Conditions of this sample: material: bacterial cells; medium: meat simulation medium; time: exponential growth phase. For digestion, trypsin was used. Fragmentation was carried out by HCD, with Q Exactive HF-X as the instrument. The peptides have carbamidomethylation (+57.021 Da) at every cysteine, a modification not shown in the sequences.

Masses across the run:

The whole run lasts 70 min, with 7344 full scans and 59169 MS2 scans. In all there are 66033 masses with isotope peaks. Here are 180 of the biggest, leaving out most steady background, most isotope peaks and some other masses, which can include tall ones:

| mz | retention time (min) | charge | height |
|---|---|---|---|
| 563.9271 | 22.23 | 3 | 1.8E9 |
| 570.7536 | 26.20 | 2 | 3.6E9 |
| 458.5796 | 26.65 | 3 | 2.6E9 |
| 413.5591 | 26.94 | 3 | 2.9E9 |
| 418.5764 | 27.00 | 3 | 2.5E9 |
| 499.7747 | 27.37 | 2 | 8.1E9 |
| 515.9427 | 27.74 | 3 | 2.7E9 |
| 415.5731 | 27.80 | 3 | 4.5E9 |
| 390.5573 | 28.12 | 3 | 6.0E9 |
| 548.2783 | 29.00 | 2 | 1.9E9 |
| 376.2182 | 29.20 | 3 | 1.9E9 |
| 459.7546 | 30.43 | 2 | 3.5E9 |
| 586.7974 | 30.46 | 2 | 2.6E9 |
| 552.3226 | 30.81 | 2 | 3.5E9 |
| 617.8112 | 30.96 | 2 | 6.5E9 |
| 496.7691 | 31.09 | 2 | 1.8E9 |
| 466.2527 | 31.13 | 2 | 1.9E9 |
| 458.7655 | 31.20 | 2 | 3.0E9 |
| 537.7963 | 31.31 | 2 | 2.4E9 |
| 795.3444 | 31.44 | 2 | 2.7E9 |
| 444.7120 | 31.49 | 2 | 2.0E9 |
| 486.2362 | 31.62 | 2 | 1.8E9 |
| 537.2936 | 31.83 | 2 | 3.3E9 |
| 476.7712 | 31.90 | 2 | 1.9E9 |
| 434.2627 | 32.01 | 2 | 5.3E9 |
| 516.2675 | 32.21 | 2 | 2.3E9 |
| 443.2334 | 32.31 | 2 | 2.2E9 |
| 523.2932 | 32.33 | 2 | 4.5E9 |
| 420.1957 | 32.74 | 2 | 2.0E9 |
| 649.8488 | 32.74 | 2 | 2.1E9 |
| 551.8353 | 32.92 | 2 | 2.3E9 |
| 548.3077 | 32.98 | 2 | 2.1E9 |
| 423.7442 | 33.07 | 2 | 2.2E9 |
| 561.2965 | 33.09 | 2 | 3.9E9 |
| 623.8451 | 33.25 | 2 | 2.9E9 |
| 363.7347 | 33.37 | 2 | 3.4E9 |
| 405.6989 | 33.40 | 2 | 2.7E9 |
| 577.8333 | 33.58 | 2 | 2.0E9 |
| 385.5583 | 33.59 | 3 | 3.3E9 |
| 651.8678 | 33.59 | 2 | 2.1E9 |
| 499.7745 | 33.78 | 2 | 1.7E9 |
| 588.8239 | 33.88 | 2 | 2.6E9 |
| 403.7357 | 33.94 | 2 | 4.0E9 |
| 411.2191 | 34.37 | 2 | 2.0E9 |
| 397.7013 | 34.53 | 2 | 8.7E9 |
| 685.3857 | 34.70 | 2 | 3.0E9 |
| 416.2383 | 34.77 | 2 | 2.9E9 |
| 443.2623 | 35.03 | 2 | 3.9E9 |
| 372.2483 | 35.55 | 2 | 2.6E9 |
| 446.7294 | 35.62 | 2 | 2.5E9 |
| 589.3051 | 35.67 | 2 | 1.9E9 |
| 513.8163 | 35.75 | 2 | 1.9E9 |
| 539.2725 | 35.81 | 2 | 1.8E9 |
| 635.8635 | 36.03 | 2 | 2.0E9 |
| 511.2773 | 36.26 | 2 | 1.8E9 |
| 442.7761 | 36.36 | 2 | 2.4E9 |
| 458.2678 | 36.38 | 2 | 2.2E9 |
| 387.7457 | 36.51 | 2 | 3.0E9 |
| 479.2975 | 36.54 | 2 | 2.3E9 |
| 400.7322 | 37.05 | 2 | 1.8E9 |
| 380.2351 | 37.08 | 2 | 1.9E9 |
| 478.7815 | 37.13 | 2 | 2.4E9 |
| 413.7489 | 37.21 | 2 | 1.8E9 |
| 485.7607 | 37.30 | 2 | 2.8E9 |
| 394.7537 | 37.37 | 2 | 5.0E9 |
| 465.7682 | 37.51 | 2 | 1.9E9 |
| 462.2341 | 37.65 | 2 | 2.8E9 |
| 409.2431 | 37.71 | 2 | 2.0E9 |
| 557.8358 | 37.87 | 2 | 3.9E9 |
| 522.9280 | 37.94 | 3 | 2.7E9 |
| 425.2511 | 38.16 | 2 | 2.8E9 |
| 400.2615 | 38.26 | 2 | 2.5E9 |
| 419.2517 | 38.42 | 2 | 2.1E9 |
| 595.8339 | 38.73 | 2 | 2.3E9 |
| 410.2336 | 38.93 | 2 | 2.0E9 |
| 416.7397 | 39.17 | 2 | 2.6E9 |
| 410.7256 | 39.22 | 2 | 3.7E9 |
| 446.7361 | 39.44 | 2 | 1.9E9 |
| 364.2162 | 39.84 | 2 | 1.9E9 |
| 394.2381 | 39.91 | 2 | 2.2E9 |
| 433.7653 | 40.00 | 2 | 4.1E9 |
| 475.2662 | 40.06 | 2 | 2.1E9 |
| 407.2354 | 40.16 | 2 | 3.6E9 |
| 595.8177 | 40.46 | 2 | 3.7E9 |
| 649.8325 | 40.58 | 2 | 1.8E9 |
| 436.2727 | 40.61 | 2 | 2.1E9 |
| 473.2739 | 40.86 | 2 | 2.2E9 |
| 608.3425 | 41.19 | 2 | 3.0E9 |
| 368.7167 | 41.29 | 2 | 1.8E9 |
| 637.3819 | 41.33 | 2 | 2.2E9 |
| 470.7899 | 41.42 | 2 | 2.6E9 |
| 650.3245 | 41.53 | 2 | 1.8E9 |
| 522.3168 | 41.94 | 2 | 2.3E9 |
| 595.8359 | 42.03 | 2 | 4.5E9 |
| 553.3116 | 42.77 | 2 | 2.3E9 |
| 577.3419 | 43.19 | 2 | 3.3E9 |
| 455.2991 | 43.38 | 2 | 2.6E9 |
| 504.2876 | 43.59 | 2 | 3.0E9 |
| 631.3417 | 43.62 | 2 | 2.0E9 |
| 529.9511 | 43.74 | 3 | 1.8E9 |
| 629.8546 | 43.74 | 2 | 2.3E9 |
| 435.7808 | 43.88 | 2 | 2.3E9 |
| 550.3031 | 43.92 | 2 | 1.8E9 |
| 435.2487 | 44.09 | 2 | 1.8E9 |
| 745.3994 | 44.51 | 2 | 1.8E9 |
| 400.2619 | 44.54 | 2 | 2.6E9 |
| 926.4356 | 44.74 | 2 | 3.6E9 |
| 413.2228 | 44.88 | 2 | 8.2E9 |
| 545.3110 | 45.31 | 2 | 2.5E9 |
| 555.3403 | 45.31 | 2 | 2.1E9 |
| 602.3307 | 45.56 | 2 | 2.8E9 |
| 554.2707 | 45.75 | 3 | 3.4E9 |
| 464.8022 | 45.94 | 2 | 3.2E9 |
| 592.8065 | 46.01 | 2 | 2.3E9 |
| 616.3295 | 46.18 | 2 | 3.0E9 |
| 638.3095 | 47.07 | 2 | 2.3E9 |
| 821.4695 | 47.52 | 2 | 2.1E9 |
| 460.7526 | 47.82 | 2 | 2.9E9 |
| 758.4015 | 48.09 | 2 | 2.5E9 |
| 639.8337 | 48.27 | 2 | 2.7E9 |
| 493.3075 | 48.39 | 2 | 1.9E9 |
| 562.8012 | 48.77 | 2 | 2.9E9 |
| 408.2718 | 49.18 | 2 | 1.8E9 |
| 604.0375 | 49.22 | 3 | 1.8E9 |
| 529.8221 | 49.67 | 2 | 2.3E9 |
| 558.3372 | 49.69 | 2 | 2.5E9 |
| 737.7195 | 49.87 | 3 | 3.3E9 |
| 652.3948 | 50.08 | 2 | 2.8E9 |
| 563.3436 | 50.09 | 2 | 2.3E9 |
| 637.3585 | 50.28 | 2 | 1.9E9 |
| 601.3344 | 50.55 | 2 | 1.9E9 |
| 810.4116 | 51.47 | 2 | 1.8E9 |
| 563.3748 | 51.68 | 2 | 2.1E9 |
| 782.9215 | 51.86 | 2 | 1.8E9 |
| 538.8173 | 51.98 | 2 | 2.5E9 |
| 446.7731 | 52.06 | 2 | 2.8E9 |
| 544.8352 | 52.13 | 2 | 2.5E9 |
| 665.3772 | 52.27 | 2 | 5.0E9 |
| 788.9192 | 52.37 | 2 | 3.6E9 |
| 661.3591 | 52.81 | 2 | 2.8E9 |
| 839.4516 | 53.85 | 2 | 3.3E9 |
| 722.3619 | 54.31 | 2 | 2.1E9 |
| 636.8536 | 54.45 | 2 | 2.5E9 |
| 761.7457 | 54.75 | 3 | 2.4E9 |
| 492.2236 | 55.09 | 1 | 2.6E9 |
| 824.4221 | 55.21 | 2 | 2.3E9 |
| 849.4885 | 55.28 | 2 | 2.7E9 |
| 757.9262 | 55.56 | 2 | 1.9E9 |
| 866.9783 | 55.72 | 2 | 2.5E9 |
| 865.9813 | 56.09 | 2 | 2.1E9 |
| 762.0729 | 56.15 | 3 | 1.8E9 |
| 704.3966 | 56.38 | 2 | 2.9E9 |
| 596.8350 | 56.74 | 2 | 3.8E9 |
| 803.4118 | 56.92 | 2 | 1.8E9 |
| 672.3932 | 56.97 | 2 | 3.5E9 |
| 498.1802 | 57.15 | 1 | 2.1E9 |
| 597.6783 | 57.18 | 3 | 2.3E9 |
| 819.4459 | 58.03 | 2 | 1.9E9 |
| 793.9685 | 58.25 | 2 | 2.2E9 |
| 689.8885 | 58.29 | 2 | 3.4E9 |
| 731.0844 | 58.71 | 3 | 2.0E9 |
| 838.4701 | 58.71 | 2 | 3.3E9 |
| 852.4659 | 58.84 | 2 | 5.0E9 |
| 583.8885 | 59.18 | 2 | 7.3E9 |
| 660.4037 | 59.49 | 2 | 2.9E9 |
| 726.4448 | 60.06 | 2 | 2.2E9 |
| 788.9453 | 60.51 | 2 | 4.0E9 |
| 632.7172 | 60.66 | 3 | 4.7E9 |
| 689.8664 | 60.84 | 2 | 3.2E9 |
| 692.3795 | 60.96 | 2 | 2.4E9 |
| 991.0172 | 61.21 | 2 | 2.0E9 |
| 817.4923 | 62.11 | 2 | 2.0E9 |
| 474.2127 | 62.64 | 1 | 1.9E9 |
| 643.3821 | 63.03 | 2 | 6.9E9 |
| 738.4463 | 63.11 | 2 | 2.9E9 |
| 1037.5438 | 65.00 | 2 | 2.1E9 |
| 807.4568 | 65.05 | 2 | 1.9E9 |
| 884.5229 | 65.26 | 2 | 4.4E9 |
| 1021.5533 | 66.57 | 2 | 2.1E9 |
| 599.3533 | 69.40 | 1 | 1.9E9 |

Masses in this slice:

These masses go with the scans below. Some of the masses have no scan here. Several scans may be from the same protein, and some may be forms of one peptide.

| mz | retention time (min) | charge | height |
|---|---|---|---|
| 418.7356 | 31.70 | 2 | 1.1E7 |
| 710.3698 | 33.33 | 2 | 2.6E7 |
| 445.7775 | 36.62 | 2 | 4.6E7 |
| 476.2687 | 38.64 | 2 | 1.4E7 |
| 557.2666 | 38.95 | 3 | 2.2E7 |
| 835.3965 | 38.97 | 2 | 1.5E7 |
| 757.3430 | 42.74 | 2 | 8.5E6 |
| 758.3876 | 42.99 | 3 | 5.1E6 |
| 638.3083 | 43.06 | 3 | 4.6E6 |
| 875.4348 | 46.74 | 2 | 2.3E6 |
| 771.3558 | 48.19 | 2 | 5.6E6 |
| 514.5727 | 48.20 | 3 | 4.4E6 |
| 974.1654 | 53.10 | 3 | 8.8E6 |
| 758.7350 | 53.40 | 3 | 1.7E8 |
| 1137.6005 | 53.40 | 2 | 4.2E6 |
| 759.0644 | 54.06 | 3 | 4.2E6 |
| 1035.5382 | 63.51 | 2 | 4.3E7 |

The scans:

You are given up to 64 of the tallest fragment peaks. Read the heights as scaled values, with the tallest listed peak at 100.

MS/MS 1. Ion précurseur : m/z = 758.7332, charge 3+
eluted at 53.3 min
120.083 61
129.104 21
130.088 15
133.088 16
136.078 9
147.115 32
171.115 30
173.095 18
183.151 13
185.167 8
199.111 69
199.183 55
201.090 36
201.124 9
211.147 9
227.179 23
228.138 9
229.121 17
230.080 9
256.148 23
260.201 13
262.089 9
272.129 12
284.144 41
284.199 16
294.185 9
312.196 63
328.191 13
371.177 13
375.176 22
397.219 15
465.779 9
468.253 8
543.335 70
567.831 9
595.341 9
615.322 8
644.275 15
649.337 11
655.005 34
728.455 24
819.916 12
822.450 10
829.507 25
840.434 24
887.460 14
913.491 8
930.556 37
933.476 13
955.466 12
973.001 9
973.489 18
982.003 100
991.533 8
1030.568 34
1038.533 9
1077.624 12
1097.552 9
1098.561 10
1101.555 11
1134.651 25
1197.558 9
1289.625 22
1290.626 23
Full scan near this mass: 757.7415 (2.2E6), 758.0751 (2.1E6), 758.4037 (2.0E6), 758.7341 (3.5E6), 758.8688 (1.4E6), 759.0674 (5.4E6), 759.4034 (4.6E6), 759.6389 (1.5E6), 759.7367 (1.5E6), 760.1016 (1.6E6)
Explained peaks:
120.083 → imm(F)
129.104 → y1-H2O
130.088 → y1-NH3
147.115 → y1
171.115 → a2
183.151 → int. PI-CO
199.111 → b2
211.147 → int. PI
230.080 → int. DN
256.148 → int. PW-CO
260.201 → y2
284.144 → int. PW
284.199 → a3
294.185 → b3-H2O
312.196 → b3
371.177 → int. PWS
465.779 → y8++
543.335 → y4
567.831 → y10++
644.275 → int. PWSSAD
655.005 → y18+++
728.455 → y6
829.507 → y7
840.434 → b8
930.556 → y8
933.476 → y17++
955.466 → b9
973.001 → y18-H2O++
973.489 → y18-NH3++
982.003 → y18++
1077.624 → y9
1134.651 → y10
Top hit: TPIPWSSADNAGFTTGKPWLK - 99%

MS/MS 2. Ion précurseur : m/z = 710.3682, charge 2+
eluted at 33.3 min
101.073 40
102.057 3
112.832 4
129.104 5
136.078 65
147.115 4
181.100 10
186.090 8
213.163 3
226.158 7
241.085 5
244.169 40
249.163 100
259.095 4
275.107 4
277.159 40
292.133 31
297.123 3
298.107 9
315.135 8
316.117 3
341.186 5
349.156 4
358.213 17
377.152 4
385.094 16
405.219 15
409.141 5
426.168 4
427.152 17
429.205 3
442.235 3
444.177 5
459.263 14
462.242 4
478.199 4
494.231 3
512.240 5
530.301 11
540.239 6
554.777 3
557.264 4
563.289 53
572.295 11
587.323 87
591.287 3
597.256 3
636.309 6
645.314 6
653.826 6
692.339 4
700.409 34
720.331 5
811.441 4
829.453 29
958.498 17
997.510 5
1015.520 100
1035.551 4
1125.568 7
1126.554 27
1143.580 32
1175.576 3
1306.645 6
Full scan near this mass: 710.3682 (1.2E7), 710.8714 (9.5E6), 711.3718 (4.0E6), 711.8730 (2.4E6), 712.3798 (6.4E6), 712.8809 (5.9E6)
Explained peaks:
101.073 → imm(Q)
102.057 → imm(E)
129.104 → y1-H2O
136.078 → imm(Y)
147.115 → y1
186.090 → int. QG
226.158 → y2-H2O
241.085 → int. EE-H2O
244.169 → y2
249.163 → a2
259.095 → int. EE
277.159 → b2
292.133 → int. YQ
297.123 → int. QGE-H2O
298.107 → int. GEE-H2O
315.135 → int. QGE
316.117 → int. GEE
341.186 → y3-NH3
349.156 → int. YQG
358.213 → y3
405.219 → b3
429.205 → int. GEEI
442.235 → y4-NH3
444.177 → int. QGEE
459.263 → y4
462.242 → b4
478.199 → int. YQGE
530.301 → y5
563.289 → y11-H2O++
572.295 → y11++
587.323 → y6
591.287 → b5
645.314 → y12-NH3++
653.826 → y12++
692.339 → a6
700.409 → y7
720.331 → b6
811.441 → y8-H2O
829.453 → y8
958.498 → y9
997.510 → y10-H2O
1015.520 → y10
1125.568 → y11-H2O
1126.554 → y11-NH3
1143.580 → y11
1306.645 → y12
Top hit: IYQGEEIGATNPK - 99%

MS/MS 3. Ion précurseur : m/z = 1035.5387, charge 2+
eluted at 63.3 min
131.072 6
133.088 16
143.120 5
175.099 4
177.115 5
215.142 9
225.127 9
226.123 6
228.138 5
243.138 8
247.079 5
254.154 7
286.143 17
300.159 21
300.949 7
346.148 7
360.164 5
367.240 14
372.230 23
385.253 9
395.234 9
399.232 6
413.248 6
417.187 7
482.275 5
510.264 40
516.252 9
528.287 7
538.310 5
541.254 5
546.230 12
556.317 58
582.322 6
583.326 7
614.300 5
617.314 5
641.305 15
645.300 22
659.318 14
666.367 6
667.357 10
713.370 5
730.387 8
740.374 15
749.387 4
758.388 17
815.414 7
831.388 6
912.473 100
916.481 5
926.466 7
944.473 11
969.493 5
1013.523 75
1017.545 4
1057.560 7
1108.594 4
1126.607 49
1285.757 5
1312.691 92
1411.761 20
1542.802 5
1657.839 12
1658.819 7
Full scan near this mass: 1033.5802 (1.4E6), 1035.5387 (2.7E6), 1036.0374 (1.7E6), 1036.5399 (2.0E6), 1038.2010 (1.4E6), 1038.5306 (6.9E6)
Explained peaks:
215.142 → a2
225.127 → b2-H2O
226.123 → int. QP
243.138 → b2
247.079 → int. DM
286.143 → int. GID
300.159 → b3
346.148 → int. DMV
360.164 → int. IDM
372.230 → y3
385.253 → a4
395.234 → b4-H2O
399.232 → int. LGID
413.248 → b4
417.187 → int. GIDM
510.264 → b5-H2O
538.310 → y5-H2O
541.254 → int. PMQPS
556.317 → y5
641.305 → b6-H2O
659.318 → b6
666.367 → y6-H2O
667.357 → y6-NH3
730.387 → a7
740.374 → b7-H2O
758.388 → b7
815.414 → y7
912.473 → y8
926.466 → b8-H2O
944.473 → b8
1013.523 → y9
1057.560 → b9
1108.594 → y10-H2O
1126.607 → y10
1312.691 → y11
1411.761 → y12
1542.802 → y13
1657.839 → y14
Top hit: ELGIDMVWLTPMQPSPQK - 99%

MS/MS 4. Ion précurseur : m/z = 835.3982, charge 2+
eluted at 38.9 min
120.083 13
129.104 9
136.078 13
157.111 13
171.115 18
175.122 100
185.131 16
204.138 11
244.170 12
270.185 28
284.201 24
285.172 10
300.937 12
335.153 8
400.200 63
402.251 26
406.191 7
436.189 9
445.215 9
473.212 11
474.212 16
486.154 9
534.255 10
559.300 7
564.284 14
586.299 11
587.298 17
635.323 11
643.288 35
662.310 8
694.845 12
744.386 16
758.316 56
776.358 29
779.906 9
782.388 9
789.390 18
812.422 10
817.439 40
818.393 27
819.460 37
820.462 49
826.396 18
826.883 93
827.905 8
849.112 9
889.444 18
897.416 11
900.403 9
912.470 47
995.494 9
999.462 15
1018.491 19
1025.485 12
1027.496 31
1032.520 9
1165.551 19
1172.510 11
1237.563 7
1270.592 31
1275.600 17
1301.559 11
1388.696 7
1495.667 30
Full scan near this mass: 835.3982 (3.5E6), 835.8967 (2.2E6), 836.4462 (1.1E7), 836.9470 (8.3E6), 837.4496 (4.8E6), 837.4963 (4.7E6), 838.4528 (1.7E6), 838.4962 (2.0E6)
Explained peaks:
120.083 → imm(F)
136.078 → imm(Y)
157.111 → y1-H2O
171.115 → int. AV
175.122 → y1
285.172 → b2
400.200 → b3
436.189 → y3-NH3
643.288 → b5
758.316 → b6
826.396 → p-H2O++
826.883 → p-NH3++
912.470 → y8
999.462 → b9
1027.496 → y9
1270.592 → y11
1495.667 → b13
Top hit: RQDQDDAAVFAYDR - 90%

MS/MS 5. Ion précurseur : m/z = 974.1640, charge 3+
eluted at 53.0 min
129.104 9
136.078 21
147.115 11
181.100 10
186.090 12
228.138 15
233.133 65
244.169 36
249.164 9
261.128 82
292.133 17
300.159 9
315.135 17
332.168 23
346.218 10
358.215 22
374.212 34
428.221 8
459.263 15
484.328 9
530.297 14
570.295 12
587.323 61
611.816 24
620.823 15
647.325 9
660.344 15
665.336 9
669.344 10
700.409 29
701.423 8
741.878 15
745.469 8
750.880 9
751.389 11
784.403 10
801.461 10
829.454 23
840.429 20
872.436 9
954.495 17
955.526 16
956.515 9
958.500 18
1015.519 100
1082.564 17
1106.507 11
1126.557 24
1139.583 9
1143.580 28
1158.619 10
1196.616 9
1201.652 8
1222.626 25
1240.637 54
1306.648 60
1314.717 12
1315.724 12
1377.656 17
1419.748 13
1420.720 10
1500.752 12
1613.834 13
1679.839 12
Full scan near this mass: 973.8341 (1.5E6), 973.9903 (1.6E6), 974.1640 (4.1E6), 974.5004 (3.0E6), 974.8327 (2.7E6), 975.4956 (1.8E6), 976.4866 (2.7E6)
Explained peaks:
129.104 → y1-H2O
136.078 → imm(Y)
147.115 → y1
186.090 → int. QG
233.133 → a2
244.169 → y2
261.128 → b2
292.133 → int. YQ
300.159 → int. EIG
315.135 → int. QGE
332.168 → b3
358.215 → y3
374.212 → int. PYI
459.263 → y4
530.297 → y5
570.295 → b11++
587.323 → y6
611.816 → b12-H2O++
620.823 → b12++
660.344 → b13-H2O++
665.336 → int. PYIYQ
669.344 → b13++
700.409 → y7
741.878 → b14-H2O++
750.880 → b14++
751.389 → b14++ M+1
784.403 → b7
829.454 → y8
840.429 → y15++
954.495 → b9
958.500 → y9
1015.519 → y10
1082.564 → b10
1126.557 → y11-NH3
1139.583 → b11
1143.580 → y11
1222.626 → b12-H2O
1240.637 → b12
1306.648 → y12
1419.748 → y13
1500.752 → b14
1613.834 → b15
1679.839 → y15
Top hit: M(+15.99)LALAMHGLQGTPYIYQGEEIGATNPK with an M+1 precursor - 99%

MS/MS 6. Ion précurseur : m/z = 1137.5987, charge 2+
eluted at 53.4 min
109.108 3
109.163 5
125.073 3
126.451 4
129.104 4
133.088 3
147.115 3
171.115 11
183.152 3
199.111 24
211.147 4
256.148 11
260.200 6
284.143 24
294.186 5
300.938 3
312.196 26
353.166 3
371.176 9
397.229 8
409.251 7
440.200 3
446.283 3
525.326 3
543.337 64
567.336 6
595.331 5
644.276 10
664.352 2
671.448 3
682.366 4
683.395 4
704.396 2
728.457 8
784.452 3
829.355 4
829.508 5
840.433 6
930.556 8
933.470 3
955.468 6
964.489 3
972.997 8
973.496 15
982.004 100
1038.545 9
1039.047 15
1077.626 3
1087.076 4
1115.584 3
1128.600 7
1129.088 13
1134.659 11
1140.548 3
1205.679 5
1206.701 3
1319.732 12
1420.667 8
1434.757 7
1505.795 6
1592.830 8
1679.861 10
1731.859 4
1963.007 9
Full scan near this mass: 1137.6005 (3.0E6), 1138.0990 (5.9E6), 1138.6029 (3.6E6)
The same neutral mass as scan 1, at another charge and at about the same time. The peaks in common include scan 1's y2, y4, y6, y7, y8, y9, y17++ and y18++.
Explained peaks:
129.104 → y1-H2O
147.115 → y1
171.115 → a2
183.152 → int. PI-CO
199.111 → b2
211.147 → int. PI
256.148 → int. PW-CO
260.200 → y2
284.143 → int. PW
294.186 → b3-H2O
312.196 → b3
353.166 → int. PWS-H2O
371.176 → int. PWS
397.229 → int. IPW
409.251 → b4
446.283 → y3
525.326 → y4-H2O
543.337 → y4
567.336 → a5
595.331 → b5
644.276 → int. PWSSAD
664.352 → b6-H2O
682.366 → b6
728.457 → y6
829.508 → y7
840.433 → b8
930.556 → y8
933.470 → y17++
955.468 → b9
972.997 → y18-H2O++
973.496 → y18-NH3++
982.004 → y18++
1038.545 → y19++
1039.047 → y19++ M+1
1077.626 → y9
1087.076 → y20++
1128.600 → p-H2O++
1129.088 → p-NH3++
1140.548 → b11
1205.679 → y11
1319.732 → y12
1434.757 → y13
1505.795 → y14
1592.830 → y15
1679.861 → y16
1731.859 → b17
1963.007 → y18
Top hit: TPIPWSSADNAGFTTGKPWLK - 99%

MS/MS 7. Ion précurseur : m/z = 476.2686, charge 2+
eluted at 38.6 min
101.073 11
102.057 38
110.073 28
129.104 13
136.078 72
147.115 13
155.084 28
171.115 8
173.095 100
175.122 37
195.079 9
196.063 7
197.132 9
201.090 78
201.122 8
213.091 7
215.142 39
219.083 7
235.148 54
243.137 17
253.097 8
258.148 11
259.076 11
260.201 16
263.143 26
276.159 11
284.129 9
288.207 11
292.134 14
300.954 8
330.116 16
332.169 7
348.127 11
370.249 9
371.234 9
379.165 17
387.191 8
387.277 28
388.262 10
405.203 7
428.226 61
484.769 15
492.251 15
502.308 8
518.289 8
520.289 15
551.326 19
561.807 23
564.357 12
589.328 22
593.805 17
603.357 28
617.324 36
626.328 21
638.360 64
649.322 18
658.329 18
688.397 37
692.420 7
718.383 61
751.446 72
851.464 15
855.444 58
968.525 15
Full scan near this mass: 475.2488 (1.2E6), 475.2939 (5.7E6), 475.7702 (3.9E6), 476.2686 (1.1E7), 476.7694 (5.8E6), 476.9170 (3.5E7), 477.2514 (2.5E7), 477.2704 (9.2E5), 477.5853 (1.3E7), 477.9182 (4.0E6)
Explained peaks:
101.073 → imm(Q)
102.057 → imm(E)
129.104 → y1-H2O
136.078 → imm(Y)
147.115 → y1
173.095 → a2
201.090 → b2
260.201 → y2
370.249 → y3-H2O
371.234 → y3-NH3
379.165 → int. SYQ
388.262 → y3
492.251 → int. LSYQ
551.326 → y4
638.360 → y5
751.446 → y6
Top hit: AELSYQLK - 99%
Probable second peptide in the scan: IEM(+15.99)ALHDTDVLR/3 at m/z 476.92, with y1 175.122, b2 243.137, y2 288.207, y3 387.277, y4 502.308, y5 603.357, y6 718.383, y7 855.444, y8 968.525

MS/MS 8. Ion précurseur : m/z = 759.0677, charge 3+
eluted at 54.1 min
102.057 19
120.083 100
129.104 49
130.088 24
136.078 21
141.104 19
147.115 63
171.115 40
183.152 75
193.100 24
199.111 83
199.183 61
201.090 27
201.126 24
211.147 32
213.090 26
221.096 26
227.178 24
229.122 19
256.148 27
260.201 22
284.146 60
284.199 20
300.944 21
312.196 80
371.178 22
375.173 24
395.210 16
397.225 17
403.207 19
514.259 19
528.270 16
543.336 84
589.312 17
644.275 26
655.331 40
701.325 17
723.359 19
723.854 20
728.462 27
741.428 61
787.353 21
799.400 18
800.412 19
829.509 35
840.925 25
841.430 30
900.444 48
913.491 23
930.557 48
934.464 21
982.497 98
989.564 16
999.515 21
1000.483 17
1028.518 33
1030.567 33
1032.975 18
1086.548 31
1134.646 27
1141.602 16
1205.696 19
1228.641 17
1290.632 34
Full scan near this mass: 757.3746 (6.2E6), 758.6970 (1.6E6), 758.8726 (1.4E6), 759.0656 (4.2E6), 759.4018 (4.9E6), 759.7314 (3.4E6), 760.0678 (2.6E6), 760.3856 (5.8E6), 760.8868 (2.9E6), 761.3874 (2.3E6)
Compared with scan 6, this peptide measures about 1.00 Da heavier. Recurring here: that scan's b3, y1, y2, y4, y6, y7, y8 and y11. Moved by the same mass, divided by the ion's charge: scan 6's y18++ to 982.497.
Explained peaks:
120.083 → imm(F)
129.104 → y1-H2O
130.088 → y1-NH3
147.115 → y1
171.115 → a2
199.111 → b2
260.201 → y2
284.199 → a3
312.196 → b3
371.178 → int. PWS
543.336 → y4
644.275 → int. PWSSAD
655.331 → y18+++
728.462 → y6
829.509 → y7
840.925 → y16++
841.430 → y16++ M+1
930.557 → y8
982.497 → y18++
1134.646 → y10
1205.696 → y11
Top hit: TPIPWSSADN(+0.98)AGFTTGKPWLK - 75% or TPIPWSSADNAGFTTGKPWLK with an M+1 precursor - 5%

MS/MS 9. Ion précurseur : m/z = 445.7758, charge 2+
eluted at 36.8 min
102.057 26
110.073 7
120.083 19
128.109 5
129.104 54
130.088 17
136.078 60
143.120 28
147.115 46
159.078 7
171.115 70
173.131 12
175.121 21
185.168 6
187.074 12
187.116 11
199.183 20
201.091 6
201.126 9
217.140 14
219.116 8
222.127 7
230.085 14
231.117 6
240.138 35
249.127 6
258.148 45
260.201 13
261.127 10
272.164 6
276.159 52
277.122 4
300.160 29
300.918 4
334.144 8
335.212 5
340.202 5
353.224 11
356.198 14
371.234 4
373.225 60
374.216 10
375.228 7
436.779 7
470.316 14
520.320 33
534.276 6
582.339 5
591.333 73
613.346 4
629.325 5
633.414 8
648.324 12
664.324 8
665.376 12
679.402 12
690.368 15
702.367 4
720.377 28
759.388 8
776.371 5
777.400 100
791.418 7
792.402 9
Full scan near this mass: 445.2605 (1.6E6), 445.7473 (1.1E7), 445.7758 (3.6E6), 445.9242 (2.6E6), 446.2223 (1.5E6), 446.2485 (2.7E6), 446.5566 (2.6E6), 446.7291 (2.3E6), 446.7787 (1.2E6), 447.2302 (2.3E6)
Explained peaks:
102.057 → a1
129.104 → y1-H2O
130.088 → y1-NH3
136.078 → imm(Y)
147.115 → y1
240.138 → b2-H2O
258.148 → b2
260.201 → y2
353.224 → b3-H2O
371.234 → b3
374.216 → int. IPY
520.320 → y4
613.346 → b5-H2O
Top hit: EKIPYLK - 95%

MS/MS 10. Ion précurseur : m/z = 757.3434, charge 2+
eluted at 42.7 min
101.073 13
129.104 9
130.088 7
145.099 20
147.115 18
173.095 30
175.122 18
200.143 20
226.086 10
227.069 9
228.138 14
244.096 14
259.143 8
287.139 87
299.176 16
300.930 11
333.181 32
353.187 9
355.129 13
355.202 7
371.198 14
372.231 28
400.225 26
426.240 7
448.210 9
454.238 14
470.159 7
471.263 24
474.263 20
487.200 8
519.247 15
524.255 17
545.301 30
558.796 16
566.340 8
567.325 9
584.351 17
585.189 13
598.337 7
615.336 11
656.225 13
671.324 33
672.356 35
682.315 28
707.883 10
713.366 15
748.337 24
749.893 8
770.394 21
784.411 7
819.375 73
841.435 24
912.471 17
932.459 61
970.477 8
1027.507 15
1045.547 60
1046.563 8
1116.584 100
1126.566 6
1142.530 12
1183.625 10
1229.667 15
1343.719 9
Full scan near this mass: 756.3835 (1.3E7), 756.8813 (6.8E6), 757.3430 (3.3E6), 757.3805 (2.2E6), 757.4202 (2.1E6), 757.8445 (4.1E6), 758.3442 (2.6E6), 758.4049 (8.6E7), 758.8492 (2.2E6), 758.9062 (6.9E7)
Compared with scan 4, the neutral mass is about 156.11 Da lighter. The peaks in common include scan 4's y1, y8 and y9. Shifted by that mass: that scan's b3 to 244.096 (b2 here).
Explained peaks:
101.073 → a1
175.122 → y1
226.086 → b2-H2O
227.069 → b2-NH3
244.096 → b2
355.129 → b3-NH3
470.159 → b4-NH3
524.255 → y4
585.189 → b5-NH3
656.225 → b6-NH3
671.324 → y5
748.337 → p-H2O++
770.394 → y6
841.435 → y7
912.471 → y8
1027.507 → y9
1142.530 → y10
Top hit: QDQDDAAVFAYDR - 99%

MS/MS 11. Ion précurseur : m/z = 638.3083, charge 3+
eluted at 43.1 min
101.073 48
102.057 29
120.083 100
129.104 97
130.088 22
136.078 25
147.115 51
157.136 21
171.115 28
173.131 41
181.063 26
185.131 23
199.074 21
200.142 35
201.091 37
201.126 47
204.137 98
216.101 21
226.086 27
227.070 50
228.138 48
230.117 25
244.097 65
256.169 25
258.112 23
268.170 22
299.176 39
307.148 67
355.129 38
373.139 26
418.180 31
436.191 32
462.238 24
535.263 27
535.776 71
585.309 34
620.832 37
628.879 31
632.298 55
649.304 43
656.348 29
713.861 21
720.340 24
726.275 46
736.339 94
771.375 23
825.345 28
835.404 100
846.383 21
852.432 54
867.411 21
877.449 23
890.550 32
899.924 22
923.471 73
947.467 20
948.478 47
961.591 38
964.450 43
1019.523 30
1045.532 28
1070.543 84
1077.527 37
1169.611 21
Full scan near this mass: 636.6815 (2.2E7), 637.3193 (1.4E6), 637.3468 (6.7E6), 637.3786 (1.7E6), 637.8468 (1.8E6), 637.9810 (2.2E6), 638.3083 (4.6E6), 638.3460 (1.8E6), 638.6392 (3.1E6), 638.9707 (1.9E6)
Relative to scan 10, the neutral mass is about 399.23 Da heavier. Shared peaks include scan 10's b2. Shifted by that mass: that scan's y4 to 923.471 (y8 here), y5 to 1070.543 (y9 here), y6 to 1169.611 (y10 here).
Explained peaks:
101.073 → a1
120.083 → imm(F)
129.104 → y1-H2O
130.088 → y1-NH3
136.078 → imm(Y)
147.115 → y1
171.115 → int. AV
204.137 → y2
216.101 → a2
226.086 → b2-H2O
227.070 → b2-NH3
244.097 → b2
258.112 → int. DAA
355.129 → b3-NH3
373.139 → int. DDAA
462.238 → y8++
535.776 → y9++
585.309 → y10++
620.832 → y11++
632.298 → p-H2O+++
656.348 → y12++
713.861 → y13++
726.275 → b7-H2O
771.375 → y14++
825.345 → b8-H2O
835.404 → y15++
846.383 → b15-H2O++
852.432 → y7
923.471 → y8
1070.543 → y9
1169.611 → y10
Top hit: QDQDDAAVFAYDRVDGK - 90%
Probable second peptide in the scan: ISDFKDEIEVSNVECK/3 at m/z 637.98, with b2 201.126, y2 307.148, y3 436.191, y4 535.263, y5 649.304, y6 736.339, b8 948.478, y8 964.450, b9 1077.527

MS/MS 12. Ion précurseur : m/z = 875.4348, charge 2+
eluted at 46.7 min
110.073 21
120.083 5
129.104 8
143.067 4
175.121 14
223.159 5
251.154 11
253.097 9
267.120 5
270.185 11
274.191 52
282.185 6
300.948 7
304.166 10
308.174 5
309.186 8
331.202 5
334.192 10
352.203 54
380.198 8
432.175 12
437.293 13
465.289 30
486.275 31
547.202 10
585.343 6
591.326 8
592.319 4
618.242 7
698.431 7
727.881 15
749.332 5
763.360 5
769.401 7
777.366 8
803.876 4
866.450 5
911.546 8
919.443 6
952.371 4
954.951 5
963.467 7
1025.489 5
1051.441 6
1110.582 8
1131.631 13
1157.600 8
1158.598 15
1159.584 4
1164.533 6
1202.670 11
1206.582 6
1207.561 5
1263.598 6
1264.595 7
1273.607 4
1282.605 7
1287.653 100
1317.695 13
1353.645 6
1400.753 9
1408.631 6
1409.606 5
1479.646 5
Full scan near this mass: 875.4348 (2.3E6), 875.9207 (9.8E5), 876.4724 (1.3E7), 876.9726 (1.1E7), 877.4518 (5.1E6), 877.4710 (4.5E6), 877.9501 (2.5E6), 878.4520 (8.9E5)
Explained peaks:
110.073 → imm(H)
175.121 → y1
267.120 → a2
274.191 → y2
432.175 → b3
486.275 → y4
547.202 → b4
585.343 → y5
618.242 → b5
698.431 → y6
727.881 → y13++
911.546 → y8
952.371 → b8
1051.441 → b9
1131.631 → y10
1164.533 → b10
1202.670 → y11
1263.598 → b11
1264.595 → b11 M+1
1317.695 → y12
Top hit: MYHDAGYNVLVPDVR with an M+1 precursor - 99%

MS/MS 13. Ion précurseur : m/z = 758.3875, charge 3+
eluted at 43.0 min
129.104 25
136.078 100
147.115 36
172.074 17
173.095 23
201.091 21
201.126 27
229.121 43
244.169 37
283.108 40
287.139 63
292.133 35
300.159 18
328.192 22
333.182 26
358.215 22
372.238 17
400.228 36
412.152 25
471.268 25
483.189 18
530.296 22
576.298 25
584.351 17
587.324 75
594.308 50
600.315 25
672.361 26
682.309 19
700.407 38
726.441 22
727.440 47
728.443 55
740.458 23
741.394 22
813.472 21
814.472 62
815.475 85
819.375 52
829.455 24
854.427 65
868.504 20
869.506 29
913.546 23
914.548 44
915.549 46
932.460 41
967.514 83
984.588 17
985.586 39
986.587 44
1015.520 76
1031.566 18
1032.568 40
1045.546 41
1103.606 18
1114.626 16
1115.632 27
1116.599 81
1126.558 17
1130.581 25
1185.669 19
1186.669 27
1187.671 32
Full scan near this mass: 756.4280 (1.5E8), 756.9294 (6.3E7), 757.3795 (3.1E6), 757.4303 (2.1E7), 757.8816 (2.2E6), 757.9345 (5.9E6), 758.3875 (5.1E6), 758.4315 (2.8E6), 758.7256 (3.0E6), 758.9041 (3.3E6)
Relative to scan 2, the neutral mass is about 853.42 Da heavier. The peaks in common include scan 2's y1, y2, y3, y5, y6, y7, y8 and y10. Shifted by that mass: scan 2's b2 to 1130.581 (b10 here).
Explained peaks:
129.104 → y1-H2O
136.078 → imm(Y)
147.115 → y1
244.169 → y2
287.139 → int. QGT
300.159 → int. EIG
358.215 → y3
400.228 → int. LQGT
530.296 → y5
576.298 → b6-H2O
587.324 → y6
594.308 → b6
700.407 → y7
829.455 → y8
854.427 → b8
967.514 → b9
1015.520 → y10
1126.558 → y11-NH3
1130.581 → b10
Top hit: HGLQGTPYIYQGEEIGATNPK - 99%

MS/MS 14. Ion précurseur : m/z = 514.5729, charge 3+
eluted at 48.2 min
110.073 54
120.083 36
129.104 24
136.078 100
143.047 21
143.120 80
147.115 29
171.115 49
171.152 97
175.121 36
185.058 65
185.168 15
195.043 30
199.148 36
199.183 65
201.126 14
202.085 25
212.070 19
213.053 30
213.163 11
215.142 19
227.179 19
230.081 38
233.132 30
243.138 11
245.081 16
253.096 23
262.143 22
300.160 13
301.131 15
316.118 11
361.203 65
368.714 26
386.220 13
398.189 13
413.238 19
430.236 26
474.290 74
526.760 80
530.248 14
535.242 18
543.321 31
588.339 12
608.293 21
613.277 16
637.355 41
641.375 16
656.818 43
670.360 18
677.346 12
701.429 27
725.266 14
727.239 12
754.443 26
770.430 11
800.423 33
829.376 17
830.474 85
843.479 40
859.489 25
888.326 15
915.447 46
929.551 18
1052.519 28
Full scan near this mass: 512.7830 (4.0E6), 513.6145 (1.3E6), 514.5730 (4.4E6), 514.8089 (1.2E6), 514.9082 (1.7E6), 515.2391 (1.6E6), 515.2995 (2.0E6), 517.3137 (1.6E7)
Explained peaks:
110.073 → imm(H)
136.078 → imm(Y)
175.121 → y1
202.085 → a2
212.070 → b2-H2O
213.053 → b2-NH3
230.081 → b2
361.203 → y2
398.189 → int. PYH
474.290 → y3
526.760 → y7++
608.293 → y8++
637.355 → y4
656.818 → y9++
725.266 → b6-NH3
800.423 → y5
888.326 → b7-NH3
915.447 → y6
1052.519 → y7
Top hit: DNPYHDYYIWR - 99%

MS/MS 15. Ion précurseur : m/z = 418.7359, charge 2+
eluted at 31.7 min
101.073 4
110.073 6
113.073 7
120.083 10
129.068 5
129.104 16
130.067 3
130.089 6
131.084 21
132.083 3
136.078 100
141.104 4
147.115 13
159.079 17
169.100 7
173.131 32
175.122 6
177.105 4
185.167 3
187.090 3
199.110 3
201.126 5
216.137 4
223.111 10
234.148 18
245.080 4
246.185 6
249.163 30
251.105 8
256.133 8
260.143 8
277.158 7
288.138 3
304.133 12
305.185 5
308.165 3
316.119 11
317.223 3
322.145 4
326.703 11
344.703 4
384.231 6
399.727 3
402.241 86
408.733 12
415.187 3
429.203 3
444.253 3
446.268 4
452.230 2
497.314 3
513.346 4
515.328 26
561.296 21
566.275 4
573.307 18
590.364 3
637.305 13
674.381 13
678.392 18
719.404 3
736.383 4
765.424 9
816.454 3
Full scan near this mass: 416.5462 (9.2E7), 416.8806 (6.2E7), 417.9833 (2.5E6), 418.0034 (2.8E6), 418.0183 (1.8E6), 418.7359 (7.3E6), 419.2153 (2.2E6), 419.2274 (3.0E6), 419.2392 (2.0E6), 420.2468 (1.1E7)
Explained peaks:
129.104 → y1-H2O
130.089 → y1-NH3
131.084 → a2
136.078 → imm(Y)
141.104 → int. PA-CO
147.115 → y1
159.079 → b2
169.100 → int. PA
216.137 → y2-H2O
223.111 → int. SY-CO
234.148 → y2
249.163 → y5-H2O++
251.105 → int. SY
256.133 → int. PAS
277.158 → int. YL
304.133 → b3-H2O
305.185 → y3
322.145 → b3
384.231 → y4-H2O
402.241 → y4
497.314 → y5-H2O
515.328 → y5
678.392 → y6
765.424 → y7
Top hit: ASYLPASK - 99%

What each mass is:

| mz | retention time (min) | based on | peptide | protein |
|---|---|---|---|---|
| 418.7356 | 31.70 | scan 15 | ASYLPASK | Alpha/beta hydrolase (A0A1D2LPD7) |
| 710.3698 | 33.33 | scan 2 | IYQGEEIGATNPK | treC |
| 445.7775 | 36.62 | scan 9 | EKIPYLK | treC |
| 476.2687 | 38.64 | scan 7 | AELSYQLK | Alpha/beta hydrolase (A0A1D2LPD7) |
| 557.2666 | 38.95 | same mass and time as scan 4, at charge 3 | RQDQDDAAVFAYDR | treC |
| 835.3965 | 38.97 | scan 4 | RQDQDDAAVFAYDR | treC |
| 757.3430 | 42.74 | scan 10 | QDQDDAAVFAYDR | treC |
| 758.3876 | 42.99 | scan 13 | HGLQGTPYIYQGEEIGATNPK | treC |
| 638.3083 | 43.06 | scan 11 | QDQDDAAVFAYDRVDGK | treC |
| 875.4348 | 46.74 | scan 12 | MYHDAGYNVLVPDVR with an M+1 precursor | Alpha/beta hydrolase (A0A1D2LPD7) |
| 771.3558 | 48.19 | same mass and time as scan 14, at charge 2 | DNPYHDYYIWR | treC |
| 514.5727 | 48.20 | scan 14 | DNPYHDYYIWR | treC |
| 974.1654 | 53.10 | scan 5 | M(+15.99)LALAMHGLQGTPYIYQGEEIGATNPK with an M+1 precursor | treC |
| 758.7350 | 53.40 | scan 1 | TPIPWSSADNAGFTTGKPWLK | treC |
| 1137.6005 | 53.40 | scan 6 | TPIPWSSADNAGFTTGKPWLK | treC |
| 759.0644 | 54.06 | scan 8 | TPIPWSSADN(+0.98)AGFTTGKPWLK (uncertain) | treC, if the peptide is right |
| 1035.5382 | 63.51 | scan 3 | ELGIDMVWLTPMQPSPQK | treC |

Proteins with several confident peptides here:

- Scans 1, 2, 3, 4, 5, 6, 9, 10, 11, 13 and 14: 10 peptides of Alpha,alpha-phosphotrehalase (treC, A0A1D2LT62). These scans cover residues 35-59, 119-129, 347-373, 416-436 and 480-497 of its 556 residues. Scan 8 may belong here too.
- Scans 7, 12 and 15: 3 peptides of Alpha/beta hydrolase (CNY62_04730, A0A1D2LPD7). These scans cover residues 80-87, 112-126 and 201-208 of its 311 residues.